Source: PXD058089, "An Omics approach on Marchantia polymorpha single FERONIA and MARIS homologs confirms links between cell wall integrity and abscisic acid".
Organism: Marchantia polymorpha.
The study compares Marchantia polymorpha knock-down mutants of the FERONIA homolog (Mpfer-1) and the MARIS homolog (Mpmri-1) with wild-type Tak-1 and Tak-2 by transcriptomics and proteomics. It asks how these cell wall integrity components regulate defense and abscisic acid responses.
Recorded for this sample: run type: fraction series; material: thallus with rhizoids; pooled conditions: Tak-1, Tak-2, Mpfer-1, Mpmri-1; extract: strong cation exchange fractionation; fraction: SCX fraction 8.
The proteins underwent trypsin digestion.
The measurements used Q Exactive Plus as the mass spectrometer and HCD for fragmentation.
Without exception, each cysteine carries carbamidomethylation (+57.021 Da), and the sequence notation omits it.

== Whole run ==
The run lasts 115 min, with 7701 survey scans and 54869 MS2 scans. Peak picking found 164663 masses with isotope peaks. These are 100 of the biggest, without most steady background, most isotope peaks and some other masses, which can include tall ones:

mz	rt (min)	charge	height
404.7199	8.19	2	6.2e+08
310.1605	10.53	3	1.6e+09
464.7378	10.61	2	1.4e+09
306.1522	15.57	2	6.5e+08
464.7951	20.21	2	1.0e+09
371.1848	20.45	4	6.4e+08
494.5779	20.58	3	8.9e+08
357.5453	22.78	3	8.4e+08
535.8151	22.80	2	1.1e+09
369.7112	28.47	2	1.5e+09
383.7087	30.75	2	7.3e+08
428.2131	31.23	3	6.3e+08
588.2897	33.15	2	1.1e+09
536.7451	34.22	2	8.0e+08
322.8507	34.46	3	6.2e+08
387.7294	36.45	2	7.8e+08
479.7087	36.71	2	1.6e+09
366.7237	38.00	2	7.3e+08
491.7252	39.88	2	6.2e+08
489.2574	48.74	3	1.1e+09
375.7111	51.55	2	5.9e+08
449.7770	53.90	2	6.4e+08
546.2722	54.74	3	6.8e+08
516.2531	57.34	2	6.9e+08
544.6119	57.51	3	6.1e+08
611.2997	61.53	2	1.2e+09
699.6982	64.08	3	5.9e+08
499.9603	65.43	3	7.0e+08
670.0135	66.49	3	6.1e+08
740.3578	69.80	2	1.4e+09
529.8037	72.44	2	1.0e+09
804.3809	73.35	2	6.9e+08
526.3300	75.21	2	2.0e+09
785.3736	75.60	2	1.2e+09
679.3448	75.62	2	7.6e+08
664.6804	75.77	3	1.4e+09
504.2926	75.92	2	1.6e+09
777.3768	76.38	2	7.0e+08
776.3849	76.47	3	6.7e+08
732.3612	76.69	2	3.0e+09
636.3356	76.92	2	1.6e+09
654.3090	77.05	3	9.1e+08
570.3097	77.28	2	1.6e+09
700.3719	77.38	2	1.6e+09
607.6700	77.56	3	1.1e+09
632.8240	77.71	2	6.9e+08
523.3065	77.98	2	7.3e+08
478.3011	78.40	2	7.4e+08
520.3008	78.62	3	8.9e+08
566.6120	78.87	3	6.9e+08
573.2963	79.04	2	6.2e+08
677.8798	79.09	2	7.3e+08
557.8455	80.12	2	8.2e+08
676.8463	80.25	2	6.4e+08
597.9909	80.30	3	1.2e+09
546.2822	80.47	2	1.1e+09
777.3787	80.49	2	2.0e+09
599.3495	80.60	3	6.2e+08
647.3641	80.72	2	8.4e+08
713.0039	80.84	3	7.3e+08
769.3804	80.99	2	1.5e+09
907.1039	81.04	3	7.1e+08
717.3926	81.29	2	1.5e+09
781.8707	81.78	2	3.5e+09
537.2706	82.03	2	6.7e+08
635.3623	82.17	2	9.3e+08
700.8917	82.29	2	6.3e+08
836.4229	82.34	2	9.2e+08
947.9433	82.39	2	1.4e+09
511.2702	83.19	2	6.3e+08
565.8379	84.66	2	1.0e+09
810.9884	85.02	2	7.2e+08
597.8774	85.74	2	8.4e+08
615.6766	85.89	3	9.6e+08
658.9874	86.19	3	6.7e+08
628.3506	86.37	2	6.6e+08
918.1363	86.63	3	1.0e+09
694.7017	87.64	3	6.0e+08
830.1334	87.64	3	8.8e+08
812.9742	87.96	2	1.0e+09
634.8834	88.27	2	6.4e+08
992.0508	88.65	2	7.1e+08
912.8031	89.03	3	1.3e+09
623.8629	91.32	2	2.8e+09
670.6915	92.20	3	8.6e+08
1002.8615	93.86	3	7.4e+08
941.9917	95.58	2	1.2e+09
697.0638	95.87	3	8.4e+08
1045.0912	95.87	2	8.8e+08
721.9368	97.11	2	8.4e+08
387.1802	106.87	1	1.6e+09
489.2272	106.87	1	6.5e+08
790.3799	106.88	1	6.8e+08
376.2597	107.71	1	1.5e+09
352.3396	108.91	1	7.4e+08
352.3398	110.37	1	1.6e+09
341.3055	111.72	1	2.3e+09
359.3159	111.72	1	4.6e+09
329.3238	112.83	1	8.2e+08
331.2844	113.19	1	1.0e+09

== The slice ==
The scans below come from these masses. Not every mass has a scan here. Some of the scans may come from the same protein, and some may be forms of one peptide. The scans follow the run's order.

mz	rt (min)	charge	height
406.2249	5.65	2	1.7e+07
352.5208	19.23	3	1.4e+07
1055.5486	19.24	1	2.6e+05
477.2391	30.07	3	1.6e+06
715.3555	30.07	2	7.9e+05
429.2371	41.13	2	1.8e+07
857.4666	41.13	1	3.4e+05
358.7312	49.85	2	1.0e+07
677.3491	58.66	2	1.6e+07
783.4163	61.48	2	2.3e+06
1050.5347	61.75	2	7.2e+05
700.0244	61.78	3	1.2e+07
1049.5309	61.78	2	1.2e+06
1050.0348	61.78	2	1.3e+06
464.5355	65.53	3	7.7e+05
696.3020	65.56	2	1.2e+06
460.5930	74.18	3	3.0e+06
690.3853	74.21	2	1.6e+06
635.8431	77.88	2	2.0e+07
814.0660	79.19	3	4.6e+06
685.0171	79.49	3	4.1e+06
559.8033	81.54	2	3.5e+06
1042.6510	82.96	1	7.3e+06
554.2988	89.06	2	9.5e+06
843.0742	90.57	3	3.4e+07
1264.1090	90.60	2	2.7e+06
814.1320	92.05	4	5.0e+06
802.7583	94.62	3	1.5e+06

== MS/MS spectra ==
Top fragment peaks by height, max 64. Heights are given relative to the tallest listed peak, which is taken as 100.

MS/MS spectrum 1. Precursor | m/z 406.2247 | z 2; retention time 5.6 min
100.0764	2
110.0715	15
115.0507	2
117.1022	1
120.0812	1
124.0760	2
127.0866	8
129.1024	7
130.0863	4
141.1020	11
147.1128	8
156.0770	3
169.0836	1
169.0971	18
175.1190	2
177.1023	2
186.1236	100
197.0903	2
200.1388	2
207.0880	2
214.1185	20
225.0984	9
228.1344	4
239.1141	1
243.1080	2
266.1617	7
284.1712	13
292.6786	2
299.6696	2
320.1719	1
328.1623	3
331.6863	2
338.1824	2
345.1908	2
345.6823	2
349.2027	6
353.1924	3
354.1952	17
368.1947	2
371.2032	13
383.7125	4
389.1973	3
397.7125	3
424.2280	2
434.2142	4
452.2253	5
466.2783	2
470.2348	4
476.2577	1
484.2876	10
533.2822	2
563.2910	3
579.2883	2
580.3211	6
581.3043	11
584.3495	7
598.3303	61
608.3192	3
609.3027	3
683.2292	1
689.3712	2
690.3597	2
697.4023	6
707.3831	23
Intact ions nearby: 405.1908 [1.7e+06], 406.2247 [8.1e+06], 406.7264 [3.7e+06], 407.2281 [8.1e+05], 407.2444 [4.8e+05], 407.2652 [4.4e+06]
Hits:
1. NVNLSHK [0.99]
Protein: SAM domain-containing protein (Mp_3g01540, A0AAF6AWC5)
Peak labels:
110.07	Imm-H
129.10	y1-H2O
130.09	y1-NH3
147.11	y1
186.12	a2
197.09	b2-NH3
200.14	int NL-CO
207.09	int SH-H2O
214.12	b2
225.10	int SH
228.13	int NL
266.16	y2-H2O
284.17	y2
299.67	y5++
320.17	int LSH-H2O
328.16	b3
338.18	int LSH
349.20	y6++
353.19	y3-H2O
371.20	y3
397.71	precursor-NH3++
452.23	int NLSH
466.28	y4-H2O
484.29	y4
580.32	y5-H2O
581.30	y5-NH3
598.33	y5
697.40	y6

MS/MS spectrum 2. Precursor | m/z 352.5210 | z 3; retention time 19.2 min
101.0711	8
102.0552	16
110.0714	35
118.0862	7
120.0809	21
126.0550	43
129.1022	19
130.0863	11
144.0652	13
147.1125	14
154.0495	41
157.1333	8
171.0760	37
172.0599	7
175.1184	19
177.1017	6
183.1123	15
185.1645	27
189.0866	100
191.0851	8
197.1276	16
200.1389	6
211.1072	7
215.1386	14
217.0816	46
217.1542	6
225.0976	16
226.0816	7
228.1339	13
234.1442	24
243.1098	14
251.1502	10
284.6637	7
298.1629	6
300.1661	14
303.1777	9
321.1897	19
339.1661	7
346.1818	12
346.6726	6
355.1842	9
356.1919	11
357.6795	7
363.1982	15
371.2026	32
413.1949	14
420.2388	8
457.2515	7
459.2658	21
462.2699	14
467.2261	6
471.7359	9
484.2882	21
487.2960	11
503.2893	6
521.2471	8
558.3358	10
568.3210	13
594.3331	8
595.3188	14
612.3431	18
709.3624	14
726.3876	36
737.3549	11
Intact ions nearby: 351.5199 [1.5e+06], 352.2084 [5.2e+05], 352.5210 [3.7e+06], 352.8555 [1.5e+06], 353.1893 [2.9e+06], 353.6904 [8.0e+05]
Hits:
1. LVEDHVTSR [0.90]
Protein: 1-phosphatidylinositol 4-kinase (Mp_1g21170, A0AAF6ASK0)
Peak labels:
102.06	Imm-E
110.07	Imm-H
175.12	y1
185.16	a2
300.17	y5++
357.68	y6++
363.20	y3
413.19	y7-H2O++
462.27	y4
471.74	y8++
Probable co-eluting peptide: SELNQLHSK (3+, m/z 352.52): y1 147.11, b2 217.08, y2 234.14, y3 371.20, y4 484.29, y5 612.34, y6 726.39

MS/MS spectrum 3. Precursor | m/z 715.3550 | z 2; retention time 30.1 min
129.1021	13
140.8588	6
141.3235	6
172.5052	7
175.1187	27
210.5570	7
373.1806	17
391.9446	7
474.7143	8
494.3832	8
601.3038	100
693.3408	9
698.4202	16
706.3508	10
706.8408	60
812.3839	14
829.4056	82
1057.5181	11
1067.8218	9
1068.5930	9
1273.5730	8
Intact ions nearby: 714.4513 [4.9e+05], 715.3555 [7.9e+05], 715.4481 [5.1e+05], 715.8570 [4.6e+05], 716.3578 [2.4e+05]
Hits:
1. RTDELVDGPNASR [0.90]
Protein: 15-cis-phytoene synthase (AXG93_1433s1430, A0A176WA12)
Peak labels:
175.12	y1
373.18	b3
601.30	y6
706.35	precursor-H2O++
706.84	precursor-NH3++
812.38	b7-NH3
829.41	b7
1057.52	y10

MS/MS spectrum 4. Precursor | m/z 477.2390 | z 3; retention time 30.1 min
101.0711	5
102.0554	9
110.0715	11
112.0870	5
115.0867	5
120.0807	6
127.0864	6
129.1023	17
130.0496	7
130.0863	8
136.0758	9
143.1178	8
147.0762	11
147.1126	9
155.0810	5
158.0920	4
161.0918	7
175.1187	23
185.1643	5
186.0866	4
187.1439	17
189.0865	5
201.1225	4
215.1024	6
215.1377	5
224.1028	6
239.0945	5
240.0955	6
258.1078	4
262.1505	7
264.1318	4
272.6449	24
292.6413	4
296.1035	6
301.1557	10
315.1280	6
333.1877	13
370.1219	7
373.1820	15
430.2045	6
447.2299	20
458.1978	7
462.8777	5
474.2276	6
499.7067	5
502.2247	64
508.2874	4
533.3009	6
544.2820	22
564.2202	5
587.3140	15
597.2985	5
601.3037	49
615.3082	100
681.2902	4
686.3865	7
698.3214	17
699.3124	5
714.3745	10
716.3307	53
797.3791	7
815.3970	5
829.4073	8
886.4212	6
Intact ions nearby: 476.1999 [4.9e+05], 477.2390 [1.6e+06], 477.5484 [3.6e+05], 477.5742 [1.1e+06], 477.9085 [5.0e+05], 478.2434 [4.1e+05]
Same neutral mass as scan 3, in a different charge state and at about the same time. Recurring here: scan 3's b3, b7, y1 and y6.
Hits:
1. RTDELVDGPNASR [0.99]
Protein: 15-cis-phytoene synthase (AXG93_1433s1430, A0A176WA12)
Peak labels:
102.06	Imm-E
112.09	Imm-R-NH3
127.09	int GP-CO
155.08	int GP
158.09	y1-NH3
175.12	y1
186.09	int NA
215.10	int VD
262.15	y2
264.13	y5-NH3++
272.64	y5++
292.64	y6-NH3++
301.16	y6++
333.19	y3
373.18	b3
430.20	y4-NH3
447.23	y4
474.23	a4
502.22	b4
544.28	y5
587.31	a5
597.30	b5-H2O
601.30	y6
615.31	b5
686.39	a6
698.32	y7-H2O
714.37	b6
716.33	y7
815.40	y8
829.41	b7
886.42	b8

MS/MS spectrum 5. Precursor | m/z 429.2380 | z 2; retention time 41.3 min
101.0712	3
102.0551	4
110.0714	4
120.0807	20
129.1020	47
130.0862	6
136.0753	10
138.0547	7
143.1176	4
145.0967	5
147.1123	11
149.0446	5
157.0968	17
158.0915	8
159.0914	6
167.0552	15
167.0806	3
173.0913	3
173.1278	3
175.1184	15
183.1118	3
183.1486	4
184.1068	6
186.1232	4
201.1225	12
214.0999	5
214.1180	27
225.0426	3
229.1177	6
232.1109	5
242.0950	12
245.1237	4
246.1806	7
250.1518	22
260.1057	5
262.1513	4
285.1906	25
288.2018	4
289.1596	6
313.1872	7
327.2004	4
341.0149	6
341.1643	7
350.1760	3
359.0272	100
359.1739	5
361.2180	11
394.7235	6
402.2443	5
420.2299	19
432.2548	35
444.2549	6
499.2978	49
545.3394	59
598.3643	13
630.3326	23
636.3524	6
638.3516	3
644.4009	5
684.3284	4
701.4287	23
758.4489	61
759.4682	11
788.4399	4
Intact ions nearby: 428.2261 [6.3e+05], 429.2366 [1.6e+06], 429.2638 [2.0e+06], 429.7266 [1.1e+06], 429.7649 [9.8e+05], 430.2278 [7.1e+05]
Hits:
1. QMVPLGGR [0.99]
Protein: Gamma carbonic anhydrase-like 1, mitochondrial (Mp_1g08730, A0AAF6AN16)
Peak labels:
101.07	a1
158.09	y1-NH3
175.12	y1
232.11	a2
242.10	b2-H2O
250.15	y5++
260.11	b2
289.16	y3
341.16	b3-H2O
359.17	b3
402.24	y4
420.23	precursor-H2O++
499.30	y5
598.36	y6
Probable co-eluting peptide: VGGVLAVSR (2+, m/z 429.26): b2 157.10, b3 214.12, y2 262.15, b4 313.19, y3 361.22, y4 432.25, y5 545.34, y7 701.43, y8 758.45

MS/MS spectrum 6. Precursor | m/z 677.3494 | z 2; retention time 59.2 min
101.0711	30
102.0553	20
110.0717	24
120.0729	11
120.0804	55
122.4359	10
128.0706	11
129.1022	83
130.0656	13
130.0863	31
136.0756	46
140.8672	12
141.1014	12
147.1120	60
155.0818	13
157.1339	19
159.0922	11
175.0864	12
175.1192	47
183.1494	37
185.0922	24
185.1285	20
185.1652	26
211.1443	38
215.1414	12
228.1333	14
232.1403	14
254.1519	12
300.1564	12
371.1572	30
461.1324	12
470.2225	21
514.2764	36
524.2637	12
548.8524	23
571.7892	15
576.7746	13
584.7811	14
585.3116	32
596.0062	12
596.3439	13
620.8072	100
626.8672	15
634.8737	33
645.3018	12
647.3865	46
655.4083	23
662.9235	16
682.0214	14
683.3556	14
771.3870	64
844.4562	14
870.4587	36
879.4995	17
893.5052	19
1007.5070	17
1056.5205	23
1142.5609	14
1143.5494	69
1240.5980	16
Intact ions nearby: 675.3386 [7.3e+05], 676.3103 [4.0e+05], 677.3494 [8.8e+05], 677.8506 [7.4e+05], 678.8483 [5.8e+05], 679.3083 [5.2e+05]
Hits:
1. IPSGEVWAGNPAR [0.99]
Protein: Gamma carbonic anhydrase-like 1, mitochondrial (Mp_1g08730, A0AAF6AN16)
Peak labels:
102.06	Imm-E
159.09	Imm-W
175.12	y1
183.15	a2
211.14	b2
371.16	int PSGE
470.22	int PSGEV
514.28	y5
585.31	y6
620.81	y12++
771.39	y7
870.46	y8
1056.52	y10
1143.55	y11
1240.60	y12

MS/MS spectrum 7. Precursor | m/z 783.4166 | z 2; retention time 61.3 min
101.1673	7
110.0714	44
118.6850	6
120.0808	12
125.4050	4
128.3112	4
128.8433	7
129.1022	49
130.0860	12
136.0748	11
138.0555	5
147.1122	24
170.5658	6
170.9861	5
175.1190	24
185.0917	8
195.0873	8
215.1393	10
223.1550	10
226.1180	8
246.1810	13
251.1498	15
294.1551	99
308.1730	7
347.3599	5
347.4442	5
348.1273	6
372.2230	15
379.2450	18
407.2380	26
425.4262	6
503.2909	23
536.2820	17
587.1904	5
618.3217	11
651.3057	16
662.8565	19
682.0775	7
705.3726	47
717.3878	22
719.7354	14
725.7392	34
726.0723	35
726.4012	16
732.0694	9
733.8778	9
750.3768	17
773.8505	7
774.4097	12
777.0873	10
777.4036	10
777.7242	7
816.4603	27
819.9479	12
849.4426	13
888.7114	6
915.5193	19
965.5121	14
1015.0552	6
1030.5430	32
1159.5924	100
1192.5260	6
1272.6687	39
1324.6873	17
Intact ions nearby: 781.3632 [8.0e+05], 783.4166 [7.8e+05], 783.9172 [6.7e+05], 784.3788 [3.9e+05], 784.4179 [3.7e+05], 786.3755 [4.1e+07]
Hits:
1. VGHIEDVVVDQTVR [0.99]
Protein: Glucosamine 6-phosphate N-acetyltransferase (AXG93_2062s1340, A0A176VFA4)
Peak labels:
110.07	Imm-H
129.10	a2
175.12	y1
195.09	int GH
223.16	int HI-CO
251.15	int HI
294.16	b3
308.17	int GHI
379.25	a4
407.24	b4
503.29	y4
536.28	b5
618.32	y5
651.31	b6
705.37	y12++
717.39	y6
733.88	y13++
750.38	b7
774.41	precursor-H2O++
816.46	y7
849.44	b8
915.52	y8
1030.54	y9
1159.59	y10
1272.67	y11

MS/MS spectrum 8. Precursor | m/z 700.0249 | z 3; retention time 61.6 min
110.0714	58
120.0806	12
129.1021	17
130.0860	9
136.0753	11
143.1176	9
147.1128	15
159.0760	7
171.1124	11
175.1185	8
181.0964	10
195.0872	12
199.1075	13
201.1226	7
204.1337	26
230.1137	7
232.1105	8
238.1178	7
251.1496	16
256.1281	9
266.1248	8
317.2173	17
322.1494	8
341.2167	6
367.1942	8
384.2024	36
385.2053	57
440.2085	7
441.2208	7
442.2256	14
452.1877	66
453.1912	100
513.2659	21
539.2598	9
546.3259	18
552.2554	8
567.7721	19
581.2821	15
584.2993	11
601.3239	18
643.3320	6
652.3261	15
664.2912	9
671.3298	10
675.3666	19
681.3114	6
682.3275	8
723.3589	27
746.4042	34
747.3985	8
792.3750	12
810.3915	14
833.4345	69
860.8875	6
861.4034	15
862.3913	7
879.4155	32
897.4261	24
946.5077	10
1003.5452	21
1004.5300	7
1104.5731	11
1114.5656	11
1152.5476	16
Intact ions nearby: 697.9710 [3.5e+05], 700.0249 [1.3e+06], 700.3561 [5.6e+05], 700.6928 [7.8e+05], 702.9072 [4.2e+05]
Hits:
1. CVLHAAASSPTGLSAETQIGK [0.99]
Protein: Gamma carbonic anhydrase-like 1, mitochondrial (Mp_1g08730, A0AAF6AN16)
Peak labels:
110.07	Imm-H
129.10	y1-H2O
130.09	y1-NH3
143.12	int GL-CO
147.11	y1
159.08	int AS
171.11	int GL
181.10	int PT-H2O
199.11	int PT
201.12	int LS
204.13	y2
230.11	int TQ
232.11	a2
238.12	int PTG-H2O
251.15	int LH
256.13	int PTG
317.22	y3
440.21	b9-H2O++
539.26	b11-H2O++
546.33	y5
567.77	b12-H2O++
581.28	b5
601.32	y12++
652.33	b6
675.37	y6
723.36	b7
746.40	y7
792.38	b8-H2O
810.39	b8
833.43	y8
879.42	b9-H2O
897.43	b9
1003.55	y10
1152.55	b12

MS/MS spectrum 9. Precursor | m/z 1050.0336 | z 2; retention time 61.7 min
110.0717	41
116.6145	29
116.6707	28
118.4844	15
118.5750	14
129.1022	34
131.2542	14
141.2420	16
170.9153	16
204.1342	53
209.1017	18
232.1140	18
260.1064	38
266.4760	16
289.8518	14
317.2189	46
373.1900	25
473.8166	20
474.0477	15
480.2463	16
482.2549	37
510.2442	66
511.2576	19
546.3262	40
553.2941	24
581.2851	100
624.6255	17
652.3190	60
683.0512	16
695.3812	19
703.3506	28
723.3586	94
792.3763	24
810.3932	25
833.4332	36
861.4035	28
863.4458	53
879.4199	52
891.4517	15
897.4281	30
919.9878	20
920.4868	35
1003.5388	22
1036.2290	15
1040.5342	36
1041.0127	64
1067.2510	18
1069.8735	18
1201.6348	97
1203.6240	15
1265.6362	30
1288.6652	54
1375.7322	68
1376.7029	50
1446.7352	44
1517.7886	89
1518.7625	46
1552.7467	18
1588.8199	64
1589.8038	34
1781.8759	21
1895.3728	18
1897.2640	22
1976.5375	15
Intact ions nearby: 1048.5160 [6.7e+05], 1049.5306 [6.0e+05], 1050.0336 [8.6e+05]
Hits:
1. CVLHAAASSPTGLSAETQIGK isolated at M+1 [0.99]
Protein: Gamma carbonic anhydrase-like 1, mitochondrial (Mp_1g08730, A0AAF6AN16)
Peak labels:
110.07	Imm-H
129.10	y1-H2O
204.13	y2
209.10	int HA
232.11	a2
260.11	b2
317.22	y3
373.19	b3
482.25	a4
510.24	b4
546.33	y5
553.29	a5
581.29	b5
652.32	b6
703.35	b15-H2O++
723.36	b7
792.38	b8-H2O
810.39	b8
833.43	y8
863.45	y18++
879.42	b9-H2O
897.43	b9
919.99	y19++
920.49	y19++ M+1
1003.54	y10
1040.53	precursor-H2O++
1041.01	precursor-NH3++
1201.63	y12
1265.64	b13
1288.67	y13
1375.73	y14
1446.74	y15
1517.79	y16
1552.75	b16
1588.82	y17
1781.88	b18

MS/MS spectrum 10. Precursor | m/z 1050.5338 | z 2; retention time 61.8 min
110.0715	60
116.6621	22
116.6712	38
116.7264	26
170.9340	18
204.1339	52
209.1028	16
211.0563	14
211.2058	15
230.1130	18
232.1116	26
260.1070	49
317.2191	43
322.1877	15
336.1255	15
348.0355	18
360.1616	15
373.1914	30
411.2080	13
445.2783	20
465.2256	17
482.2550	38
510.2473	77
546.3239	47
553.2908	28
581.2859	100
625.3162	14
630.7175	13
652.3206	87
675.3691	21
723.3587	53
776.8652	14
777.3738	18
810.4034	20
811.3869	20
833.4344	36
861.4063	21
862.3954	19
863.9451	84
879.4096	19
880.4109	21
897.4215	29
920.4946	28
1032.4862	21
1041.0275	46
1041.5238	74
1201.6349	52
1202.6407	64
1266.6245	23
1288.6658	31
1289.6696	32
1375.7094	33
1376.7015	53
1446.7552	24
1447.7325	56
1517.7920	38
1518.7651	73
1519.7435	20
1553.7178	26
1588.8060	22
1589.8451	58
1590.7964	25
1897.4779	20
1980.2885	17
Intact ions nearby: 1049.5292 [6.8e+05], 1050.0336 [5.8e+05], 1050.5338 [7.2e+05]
Hits:
1. CVLHAAASSPTGLSAETQIGK isolated at M+2 [0.99]
Protein: Gamma carbonic anhydrase-like 1, mitochondrial (Mp_1g08730, A0AAF6AN16)
Peak labels:
110.07	Imm-H
204.13	y2
209.10	int HA
230.11	int TQ
232.11	a2
260.11	b2
317.22	y3
322.19	int LHA
373.19	b3
445.28	y4
482.26	a4
510.25	b4
546.32	y5
553.29	a5
581.29	b5
652.32	b6
675.37	y6
723.36	b7
776.87	b16++
777.37	b16++ M+1
810.40	b8
833.43	y8
879.41	b9-H2O
880.41	b9-H2O M+1
897.42	b9
1041.03	precursor-NH3++
1041.52	precursor-NH3++ M+1
1201.63	y12
1202.64	y12 M+1
1288.67	y13
1289.67	y13 M+1
1375.71	y14
1376.70	y14 M+1
1446.76	y15
1517.79	y16
1588.81	y17

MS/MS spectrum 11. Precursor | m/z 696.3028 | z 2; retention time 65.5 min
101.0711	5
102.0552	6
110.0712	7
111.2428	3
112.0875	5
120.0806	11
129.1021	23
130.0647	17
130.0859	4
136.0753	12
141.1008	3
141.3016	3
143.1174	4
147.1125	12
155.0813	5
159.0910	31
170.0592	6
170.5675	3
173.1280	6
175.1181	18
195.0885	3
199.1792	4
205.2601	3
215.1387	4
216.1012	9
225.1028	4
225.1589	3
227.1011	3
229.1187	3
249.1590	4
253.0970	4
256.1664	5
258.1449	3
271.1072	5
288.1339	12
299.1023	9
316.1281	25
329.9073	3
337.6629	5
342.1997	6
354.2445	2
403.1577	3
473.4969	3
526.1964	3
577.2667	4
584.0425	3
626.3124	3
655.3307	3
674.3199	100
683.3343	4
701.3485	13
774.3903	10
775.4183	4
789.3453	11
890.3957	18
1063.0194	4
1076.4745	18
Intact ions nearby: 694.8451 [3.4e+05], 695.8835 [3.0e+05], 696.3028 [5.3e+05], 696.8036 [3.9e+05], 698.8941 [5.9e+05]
Hits:
1. WEWTDPGGGSSGR [0.99]
Protein: Uncharacterized protein (AXG93_1504s1150, A0A176VQR1)
Peak labels:
102.06	Imm-E
112.09	Imm-R-NH3
155.08	int PG
159.09	Imm-W
175.12	y1
288.13	a2
316.13	b2
337.66	y8++
403.16	int WTD
577.27	y7
674.32	y8
789.35	y9
890.40	y10
1076.47	y11

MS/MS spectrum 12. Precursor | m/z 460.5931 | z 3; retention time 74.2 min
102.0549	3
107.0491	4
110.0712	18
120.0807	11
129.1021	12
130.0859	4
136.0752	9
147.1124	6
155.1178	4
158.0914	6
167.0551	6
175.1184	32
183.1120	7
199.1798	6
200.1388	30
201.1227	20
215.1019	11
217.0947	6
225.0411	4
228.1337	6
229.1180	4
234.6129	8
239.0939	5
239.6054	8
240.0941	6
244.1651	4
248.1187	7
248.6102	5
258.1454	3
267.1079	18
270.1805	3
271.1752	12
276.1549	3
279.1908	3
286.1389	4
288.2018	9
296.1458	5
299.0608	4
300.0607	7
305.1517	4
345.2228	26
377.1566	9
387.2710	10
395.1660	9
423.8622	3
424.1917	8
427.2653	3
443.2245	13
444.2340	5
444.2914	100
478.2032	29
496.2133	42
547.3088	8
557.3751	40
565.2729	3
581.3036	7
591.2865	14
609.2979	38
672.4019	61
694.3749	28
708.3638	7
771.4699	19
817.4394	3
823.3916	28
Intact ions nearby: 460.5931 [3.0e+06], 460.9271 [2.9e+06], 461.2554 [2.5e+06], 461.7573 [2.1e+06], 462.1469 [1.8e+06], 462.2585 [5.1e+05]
Hits:
1. HEQTLVDIGVLR [0.99]
Protein: Uncharacterized protein (MARPO_0465s0001, A0A2R6VYS1)
Peak labels:
102.05	Imm-E
110.07	Imm-H
158.09	y1-NH3
175.12	y1
201.12	int DI-CO
215.10	int VD
229.12	int DI
239.61	b4-H2O++
240.09	b4-NH3++
248.61	b4++
267.11	b2
270.18	int IGV
271.18	y2-NH3
279.19	y5++
286.14	int DIG
288.20	y2
296.15	b5-H2O++
305.15	b5++
377.16	b3-H2O
387.27	y3
395.17	b3
427.27	y4-NH3
444.29	y4
478.20	b4-H2O
496.21	b4
557.38	y5
581.30	a5
591.29	b5-H2O
609.30	b5
672.40	y6
708.36	b6
771.47	y7
823.39	b7

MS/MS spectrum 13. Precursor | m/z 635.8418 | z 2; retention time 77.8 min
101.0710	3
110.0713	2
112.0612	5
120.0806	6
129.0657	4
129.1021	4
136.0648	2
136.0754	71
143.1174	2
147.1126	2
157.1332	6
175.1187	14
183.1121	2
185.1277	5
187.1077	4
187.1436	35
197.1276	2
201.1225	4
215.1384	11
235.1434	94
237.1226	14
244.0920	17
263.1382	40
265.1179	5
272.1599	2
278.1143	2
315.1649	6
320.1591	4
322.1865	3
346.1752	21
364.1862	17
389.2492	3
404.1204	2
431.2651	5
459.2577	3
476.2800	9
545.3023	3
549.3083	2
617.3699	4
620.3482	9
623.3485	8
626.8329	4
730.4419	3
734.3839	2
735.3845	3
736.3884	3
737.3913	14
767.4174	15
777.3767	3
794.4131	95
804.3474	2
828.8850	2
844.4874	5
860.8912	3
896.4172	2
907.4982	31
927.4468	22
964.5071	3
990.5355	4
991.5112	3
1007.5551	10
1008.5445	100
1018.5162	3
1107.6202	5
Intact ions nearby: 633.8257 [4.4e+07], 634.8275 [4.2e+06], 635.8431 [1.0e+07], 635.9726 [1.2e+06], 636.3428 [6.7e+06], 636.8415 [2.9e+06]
Hits:
1. YVTIGNFSTLR [0.99]
Protein: Gamma carbonic anhydrase-like 1, mitochondrial (Mp_1g08730, A0AAF6AN16)
Peak labels:
120.08	Imm-F
136.08	Imm-Y
175.12	y1
183.11	int VT-H2O
187.14	int TI-CO
197.13	int TI-H2O
201.12	int VT
215.14	int TI
235.14	a2
263.14	b2
272.16	int TIG
346.18	b3-H2O
364.19	b3
389.25	y3
459.26	b4-H2O
476.28	y4
545.30	y10-H2O++
623.35	y5
626.83	precursor-H2O++
737.39	y6
794.41	y7
907.50	y8
990.54	y9-H2O
991.51	y9-NH3
1008.54	y9
1107.62	y10
Probable co-eluting peptide: AGDVCFAQVFR (2+, m/z 635.30): b2 129.07, b3 244.09, y2 322.19, y5 620.35, y6 767.42, y7 927.45

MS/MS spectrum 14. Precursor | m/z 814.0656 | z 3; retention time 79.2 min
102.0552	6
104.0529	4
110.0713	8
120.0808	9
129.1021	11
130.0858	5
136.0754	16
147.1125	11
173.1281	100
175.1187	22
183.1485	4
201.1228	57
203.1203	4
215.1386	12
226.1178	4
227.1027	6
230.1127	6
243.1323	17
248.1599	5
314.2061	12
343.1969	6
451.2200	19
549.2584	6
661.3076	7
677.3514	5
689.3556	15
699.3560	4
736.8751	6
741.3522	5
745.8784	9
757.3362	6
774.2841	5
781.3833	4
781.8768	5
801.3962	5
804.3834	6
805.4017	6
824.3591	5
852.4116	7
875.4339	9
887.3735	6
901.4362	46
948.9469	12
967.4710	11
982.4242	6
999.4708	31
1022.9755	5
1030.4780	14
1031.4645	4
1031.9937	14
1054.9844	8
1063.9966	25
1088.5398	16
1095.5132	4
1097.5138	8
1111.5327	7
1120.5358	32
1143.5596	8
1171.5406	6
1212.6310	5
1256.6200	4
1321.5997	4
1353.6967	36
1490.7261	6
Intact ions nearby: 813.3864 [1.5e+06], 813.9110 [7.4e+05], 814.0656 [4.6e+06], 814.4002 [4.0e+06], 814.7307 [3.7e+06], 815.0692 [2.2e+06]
Hits:
1. SILETM[Oxidation]MQHPLLEPDSAQIDR [0.90]
2. SILETMM[Oxidation]QHPLLEPDSAQIDR [0.10]
These differ only in where the modification sits.
Protein: Uncharacterized protein (MARPO_0465s0001, A0A2R6VYS1)
Peak labels (best match):
102.06	Imm-E
104.05	Imm-M
110.07	Imm-H
173.13	a2
175.12	y1
201.12	b2
215.14	int LE-CO
227.10	int EP
243.13	int LE
314.21	b3
451.22	y8++
677.35	y12++
689.36	y6
736.88	y13-H2O++
745.88	y13++
801.40	y14-NH3++
804.38	y7
875.43	y15++
901.44	y8
948.95	y16++
967.47	y17-CH4SO++
999.47	y17++
1030.48	y9
1031.99	y18-CH4SO++
1054.98	y18-H2O++
1064.00	y18++
1088.54	y19-CH4SO++
1111.53	y19-H2O++
1120.54	y19++
1143.56	y10
1353.70	y12

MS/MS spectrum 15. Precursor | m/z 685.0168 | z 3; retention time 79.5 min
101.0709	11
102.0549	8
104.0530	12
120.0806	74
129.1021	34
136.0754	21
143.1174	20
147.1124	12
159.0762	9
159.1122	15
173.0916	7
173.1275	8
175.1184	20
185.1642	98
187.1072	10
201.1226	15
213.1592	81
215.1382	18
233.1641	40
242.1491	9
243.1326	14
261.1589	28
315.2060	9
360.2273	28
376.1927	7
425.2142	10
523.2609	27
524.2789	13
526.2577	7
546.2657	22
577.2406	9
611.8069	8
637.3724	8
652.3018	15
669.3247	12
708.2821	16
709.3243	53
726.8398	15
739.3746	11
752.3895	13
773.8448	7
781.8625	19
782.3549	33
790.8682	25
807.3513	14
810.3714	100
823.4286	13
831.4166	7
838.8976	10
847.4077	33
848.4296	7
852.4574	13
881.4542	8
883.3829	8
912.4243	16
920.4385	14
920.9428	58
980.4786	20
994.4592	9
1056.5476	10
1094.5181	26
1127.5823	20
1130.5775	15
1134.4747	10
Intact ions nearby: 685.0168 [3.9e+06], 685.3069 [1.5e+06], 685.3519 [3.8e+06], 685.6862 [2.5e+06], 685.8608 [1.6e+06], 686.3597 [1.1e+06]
Hits:
1. VLFLQDDKNGITGEFNSR [0.99]
Protein: Uncharacterized protein (MARPO_0465s0001, A0A2R6VYS1)
Peak labels:
101.07	Imm-Q
102.05	Imm-E
120.08	Imm-F
159.08	int TG
175.12	y1
185.16	a2
213.16	b2
215.14	int IT
233.16	int LF-CO
242.15	int LQ
261.16	int LF
360.23	b3
376.19	y3
523.26	y4
611.81	y11++
652.30	y5
669.32	y12++
709.32	y6
726.84	y13++
781.86	y14-H2O++
782.35	y14-NH3++
790.87	y14++
810.37	y7
831.42	b7
838.90	y15-NH3++
847.41	y15++
912.42	y16-NH3++
920.94	y16++
980.48	y9
1094.52	y10
1130.58	b10

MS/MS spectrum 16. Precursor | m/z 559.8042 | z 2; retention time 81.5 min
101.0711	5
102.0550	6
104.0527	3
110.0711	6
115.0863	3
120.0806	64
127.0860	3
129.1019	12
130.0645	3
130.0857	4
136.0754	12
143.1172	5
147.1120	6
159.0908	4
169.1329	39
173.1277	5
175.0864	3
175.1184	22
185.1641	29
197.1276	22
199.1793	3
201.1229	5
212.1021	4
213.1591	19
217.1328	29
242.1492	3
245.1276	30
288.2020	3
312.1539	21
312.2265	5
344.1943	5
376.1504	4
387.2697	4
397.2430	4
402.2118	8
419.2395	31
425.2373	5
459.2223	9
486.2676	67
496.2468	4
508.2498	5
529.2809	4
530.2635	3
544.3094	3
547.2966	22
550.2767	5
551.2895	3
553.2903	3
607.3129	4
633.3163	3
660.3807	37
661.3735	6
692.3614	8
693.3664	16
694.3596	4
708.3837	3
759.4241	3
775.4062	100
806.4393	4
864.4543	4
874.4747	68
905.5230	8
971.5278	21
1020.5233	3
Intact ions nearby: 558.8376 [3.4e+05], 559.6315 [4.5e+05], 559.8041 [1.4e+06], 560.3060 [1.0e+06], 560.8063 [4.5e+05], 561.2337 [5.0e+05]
Hits:
1. FPVDIQPFR [0.99]
Protein: 15-cis-phytoene synthase (AXG93_1433s1430, A0A176WA12)
Peak labels:
101.07	Imm-Q
120.08	Imm-F
169.13	int PV-CO
175.12	y1
197.13	int PV
217.13	a2
242.15	int IQ
245.13	b2
312.15	int PVD
344.19	b3
402.21	y3-NH3
419.24	y3
425.24	int PVDI
459.22	b4
486.27	y8++
547.30	y4
551.29	precursor-NH3++
660.38	y5
775.41	y6
874.47	y7
971.53	y8

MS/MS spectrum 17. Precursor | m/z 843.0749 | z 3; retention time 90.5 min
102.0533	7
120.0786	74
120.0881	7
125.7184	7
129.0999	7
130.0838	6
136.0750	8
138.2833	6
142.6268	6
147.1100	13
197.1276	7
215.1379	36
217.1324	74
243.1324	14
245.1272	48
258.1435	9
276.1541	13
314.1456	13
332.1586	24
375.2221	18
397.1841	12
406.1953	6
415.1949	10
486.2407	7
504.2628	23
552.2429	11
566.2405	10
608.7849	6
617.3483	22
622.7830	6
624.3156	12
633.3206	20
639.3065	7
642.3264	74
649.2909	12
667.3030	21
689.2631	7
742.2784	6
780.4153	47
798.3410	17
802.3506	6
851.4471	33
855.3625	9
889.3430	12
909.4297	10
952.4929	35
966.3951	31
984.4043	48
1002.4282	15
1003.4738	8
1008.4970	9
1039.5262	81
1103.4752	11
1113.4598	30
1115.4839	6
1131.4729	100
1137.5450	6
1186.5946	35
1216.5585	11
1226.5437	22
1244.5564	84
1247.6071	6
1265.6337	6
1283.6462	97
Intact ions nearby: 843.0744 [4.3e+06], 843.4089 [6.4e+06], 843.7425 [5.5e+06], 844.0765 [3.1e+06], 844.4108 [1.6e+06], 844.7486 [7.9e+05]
Hits:
1. EIAESHMGEFLPFSTAYLEVEK [0.99]
Protein: Gamma carbonic anhydrase-like 1, mitochondrial (Mp_1g08730, A0AAF6AN16)
Peak labels:
102.05	a1
120.08	Imm-F
130.08	y1-NH3
136.08	Imm-Y
147.11	y1
215.14	a2
217.13	int PF-CO
243.13	b2
245.13	int PF
258.14	y2-H2O
276.15	y2
332.16	int PFS
375.22	y3
406.20	int YLE
504.26	y4
566.24	b10++
617.35	y5
622.78	b11++
633.32	y11-H2O++
639.31	a6
642.33	y11++
649.29	b6-H2O
667.30	b6
780.42	y6
798.34	b7
851.45	y7
855.36	b8
952.49	y8
966.40	b9-H2O
984.40	b9
1003.47	b18-H2O++
1039.53	y9
1103.48	a10
1113.46	b10-H2O
1131.47	b10
1186.59	y10
1216.56	a11
1226.54	b11-H2O
1244.56	b11
1265.63	y11-H2O
1283.65	y11

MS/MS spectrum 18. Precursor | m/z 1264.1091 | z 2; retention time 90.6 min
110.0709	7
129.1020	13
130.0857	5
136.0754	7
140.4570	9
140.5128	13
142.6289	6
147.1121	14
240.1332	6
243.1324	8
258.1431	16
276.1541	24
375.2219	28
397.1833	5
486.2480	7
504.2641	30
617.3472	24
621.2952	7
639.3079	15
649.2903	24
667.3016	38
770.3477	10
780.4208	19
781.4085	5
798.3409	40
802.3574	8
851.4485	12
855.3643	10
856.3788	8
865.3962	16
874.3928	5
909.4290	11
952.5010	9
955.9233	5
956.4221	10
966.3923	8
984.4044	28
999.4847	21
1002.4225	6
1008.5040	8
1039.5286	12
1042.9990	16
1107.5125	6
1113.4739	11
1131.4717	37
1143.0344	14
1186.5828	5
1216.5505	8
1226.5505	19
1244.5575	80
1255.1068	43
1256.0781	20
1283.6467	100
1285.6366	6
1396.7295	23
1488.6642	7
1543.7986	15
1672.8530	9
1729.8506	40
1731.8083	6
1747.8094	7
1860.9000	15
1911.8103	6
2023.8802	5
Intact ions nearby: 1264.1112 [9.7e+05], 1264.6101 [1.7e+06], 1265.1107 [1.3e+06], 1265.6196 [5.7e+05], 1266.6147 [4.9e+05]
The same neutral mass as scan 17, at another charge and at about the same time. Shared peaks include scan 17's y3, y4, y5, y7, y8, y9, y10 and y11.
Hits:
1. EIAESHMGEFLPFSTAYLEVEK [0.99]
Protein: Gamma carbonic anhydrase-like 1, mitochondrial (Mp_1g08730, A0AAF6AN16)
Peak labels:
110.07	Imm-H
129.10	y1-H2O
130.09	y1-NH3
136.08	Imm-Y
147.11	y1
243.13	b2
258.14	y2-H2O
276.15	y2
375.22	y3
486.25	y4-H2O
504.26	y4
617.35	y5
639.31	a6
649.29	b6-H2O
667.30	b6
770.35	a7
798.34	b7
851.45	y7
855.36	b8
865.40	b16-H2O++
874.39	b16++
952.50	y8
955.92	b17++
956.42	b17++ M+1
966.39	b9-H2O
984.40	b9
999.48	y17++
1039.53	y9
1043.00	y18++
1107.51	y19++
1113.47	b10-H2O
1131.47	b10
1143.03	y20++
1186.58	y10
1226.55	b11-H2O
1244.56	b11
1255.11	precursor-H2O++
1283.65	y11
1396.73	y12
1488.66	b13
1543.80	y13
1672.85	y14
1729.85	y15
1747.81	b16
1860.90	y16

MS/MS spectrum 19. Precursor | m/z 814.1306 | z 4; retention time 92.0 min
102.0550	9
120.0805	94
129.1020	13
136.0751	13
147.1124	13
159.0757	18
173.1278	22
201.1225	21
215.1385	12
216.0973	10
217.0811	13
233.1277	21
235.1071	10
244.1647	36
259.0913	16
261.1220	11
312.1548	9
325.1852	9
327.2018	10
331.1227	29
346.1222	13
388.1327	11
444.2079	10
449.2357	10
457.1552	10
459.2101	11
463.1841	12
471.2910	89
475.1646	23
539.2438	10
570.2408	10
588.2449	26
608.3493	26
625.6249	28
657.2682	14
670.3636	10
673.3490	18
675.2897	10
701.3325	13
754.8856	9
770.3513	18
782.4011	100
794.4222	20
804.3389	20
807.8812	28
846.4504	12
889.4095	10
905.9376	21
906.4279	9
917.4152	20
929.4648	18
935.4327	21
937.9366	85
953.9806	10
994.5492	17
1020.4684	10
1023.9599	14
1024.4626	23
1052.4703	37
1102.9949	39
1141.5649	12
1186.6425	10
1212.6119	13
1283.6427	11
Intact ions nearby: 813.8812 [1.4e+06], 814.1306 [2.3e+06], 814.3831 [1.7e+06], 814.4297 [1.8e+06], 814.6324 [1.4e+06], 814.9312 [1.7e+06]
Hits: unidentified

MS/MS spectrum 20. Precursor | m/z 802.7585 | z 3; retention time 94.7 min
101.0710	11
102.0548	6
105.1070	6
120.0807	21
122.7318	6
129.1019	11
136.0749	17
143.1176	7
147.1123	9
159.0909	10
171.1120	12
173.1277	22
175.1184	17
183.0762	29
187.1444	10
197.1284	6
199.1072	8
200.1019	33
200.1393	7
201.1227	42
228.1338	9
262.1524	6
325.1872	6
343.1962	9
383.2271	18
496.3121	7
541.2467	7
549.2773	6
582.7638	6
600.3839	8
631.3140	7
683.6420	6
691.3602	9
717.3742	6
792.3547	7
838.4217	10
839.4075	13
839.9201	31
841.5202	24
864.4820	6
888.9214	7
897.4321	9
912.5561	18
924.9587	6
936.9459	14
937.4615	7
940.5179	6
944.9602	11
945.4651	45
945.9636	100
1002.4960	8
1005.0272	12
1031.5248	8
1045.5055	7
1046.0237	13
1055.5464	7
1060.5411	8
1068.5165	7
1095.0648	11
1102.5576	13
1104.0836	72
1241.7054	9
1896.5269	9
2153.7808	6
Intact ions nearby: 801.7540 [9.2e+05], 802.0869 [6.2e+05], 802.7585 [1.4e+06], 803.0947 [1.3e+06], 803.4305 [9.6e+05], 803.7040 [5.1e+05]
Hits:
1. AQPTEGTTEHLDTLAGALLQLAR [0.90]
Protein: 1-phosphatidylinositol 4-kinase (Mp_1g21170, A0AAF6ASK0)
Peak labels:
101.07	Imm-Q
102.05	Imm-E
175.12	y1
183.08	b2-NH3
200.10	b2
343.20	int TLAG
600.38	y5
841.52	y8
912.56	y9
940.52	y18++
1005.03	y19++
1055.55	y20++
1095.06	y21-H2O++
1104.08	y21++
1241.71	y12

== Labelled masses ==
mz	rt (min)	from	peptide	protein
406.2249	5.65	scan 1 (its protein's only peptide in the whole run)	NVNLSHK	SAM domain-containing protein (A0AAF6AWC5) (rests on one peptide)
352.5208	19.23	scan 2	LVEDHVTSR	1-phosphatidylinositol 4-kinase (A0AAF6ASK0)
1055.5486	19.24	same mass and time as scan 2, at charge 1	LVEDHVTSR	1-phosphatidylinositol 4-kinase (A0AAF6ASK0)
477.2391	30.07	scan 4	RTDELVDGPNASR	15-cis-phytoene synthase (A0A176WA12)
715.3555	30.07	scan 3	RTDELVDGPNASR	15-cis-phytoene synthase (A0A176WA12)
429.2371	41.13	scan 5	QMVPLGGR	Gamma carbonic anhydrase-like 1, mitochondrial (A0AAF6AN16)
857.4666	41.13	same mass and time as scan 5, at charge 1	QMVPLGGR	Gamma carbonic anhydrase-like 1, mitochondrial (A0AAF6AN16)
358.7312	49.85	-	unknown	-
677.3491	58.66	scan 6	IPSGEVWAGNPAR	Gamma carbonic anhydrase-like 1, mitochondrial (A0AAF6AN16)
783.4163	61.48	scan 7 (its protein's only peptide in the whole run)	VGHIEDVVVDQTVR	Glucosamine 6-phosphate N-acetyltransferase (A0A176VFA4) (rests on one peptide)
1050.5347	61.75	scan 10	CVLHAAASSPTGLSAETQIGK isolated at M+2	Gamma carbonic anhydrase-like 1, mitochondrial (A0AAF6AN16)
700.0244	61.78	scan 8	CVLHAAASSPTGLSAETQIGK	Gamma carbonic anhydrase-like 1, mitochondrial (A0AAF6AN16)
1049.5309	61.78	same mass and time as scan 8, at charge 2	CVLHAAASSPTGLSAETQIGK	Gamma carbonic anhydrase-like 1, mitochondrial (A0AAF6AN16)
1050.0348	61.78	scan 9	CVLHAAASSPTGLSAETQIGK isolated at M+1	Gamma carbonic anhydrase-like 1, mitochondrial (A0AAF6AN16)
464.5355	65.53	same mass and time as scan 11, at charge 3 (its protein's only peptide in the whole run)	WEWTDPGGGSSGR	Uncharacterized protein (A0A176VQR1) (rests on one peptide)
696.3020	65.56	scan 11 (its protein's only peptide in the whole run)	WEWTDPGGGSSGR	Uncharacterized protein (A0A176VQR1) (rests on one peptide)
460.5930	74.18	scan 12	HEQTLVDIGVLR	Uncharacterized protein (A0A2R6VYS1)
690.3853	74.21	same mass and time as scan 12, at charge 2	HEQTLVDIGVLR	Uncharacterized protein (A0A2R6VYS1)
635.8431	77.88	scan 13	YVTIGNFSTLR	Gamma carbonic anhydrase-like 1, mitochondrial (A0AAF6AN16)
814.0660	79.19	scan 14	SILETM[Oxidation]MQHPLLEPDSAQIDR (site uncertain)	Uncharacterized protein (A0A2R6VYS1)
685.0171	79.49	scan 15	VLFLQDDKNGITGEFNSR	Uncharacterized protein (A0A2R6VYS1)
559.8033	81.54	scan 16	FPVDIQPFR	15-cis-phytoene synthase (A0A176WA12)
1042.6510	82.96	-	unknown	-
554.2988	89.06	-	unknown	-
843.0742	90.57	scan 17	EIAESHMGEFLPFSTAYLEVEK	Gamma carbonic anhydrase-like 1, mitochondrial (A0AAF6AN16)
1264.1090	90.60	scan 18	EIAESHMGEFLPFSTAYLEVEK	Gamma carbonic anhydrase-like 1, mitochondrial (A0AAF6AN16)
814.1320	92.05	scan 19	unknown	-
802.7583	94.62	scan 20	AQPTEGTTEHLDTLAGALLQLAR	1-phosphatidylinositol 4-kinase (A0AAF6ASK0)

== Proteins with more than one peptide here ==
- Scans 2 and 20: 2 peptides of 1-phosphatidylinositol 4-kinase (Mp_1g21170, A0AAF6ASK0). These scans cover residues 276-284 and 636-658 of its 2057 residues.
- Scans 3, 4 and 16: 2 peptides of 15-cis-phytoene synthase (AXG93_1433s1430, A0A176WA12). These scans cover residues 182-194 and 230-238 of its 437 residues.
- Scans 5, 6, 8, 9, 10, 13, 17 and 18: 5 peptides of Gamma carbonic anhydrase-like 1, mitochondrial (Mp_1g08730, A0AAF6AN16). These scans cover residues 74-81, 134-165, 205-217 and 239-260 of its 269 residues.
- Scans 12, 14 and 15: 3 peptides of Uncharacterized protein (MARPO_0465s0001, A0A2R6VYS1). These scans cover residues 85-105, 179-190 and 215-232 of its 261 residues.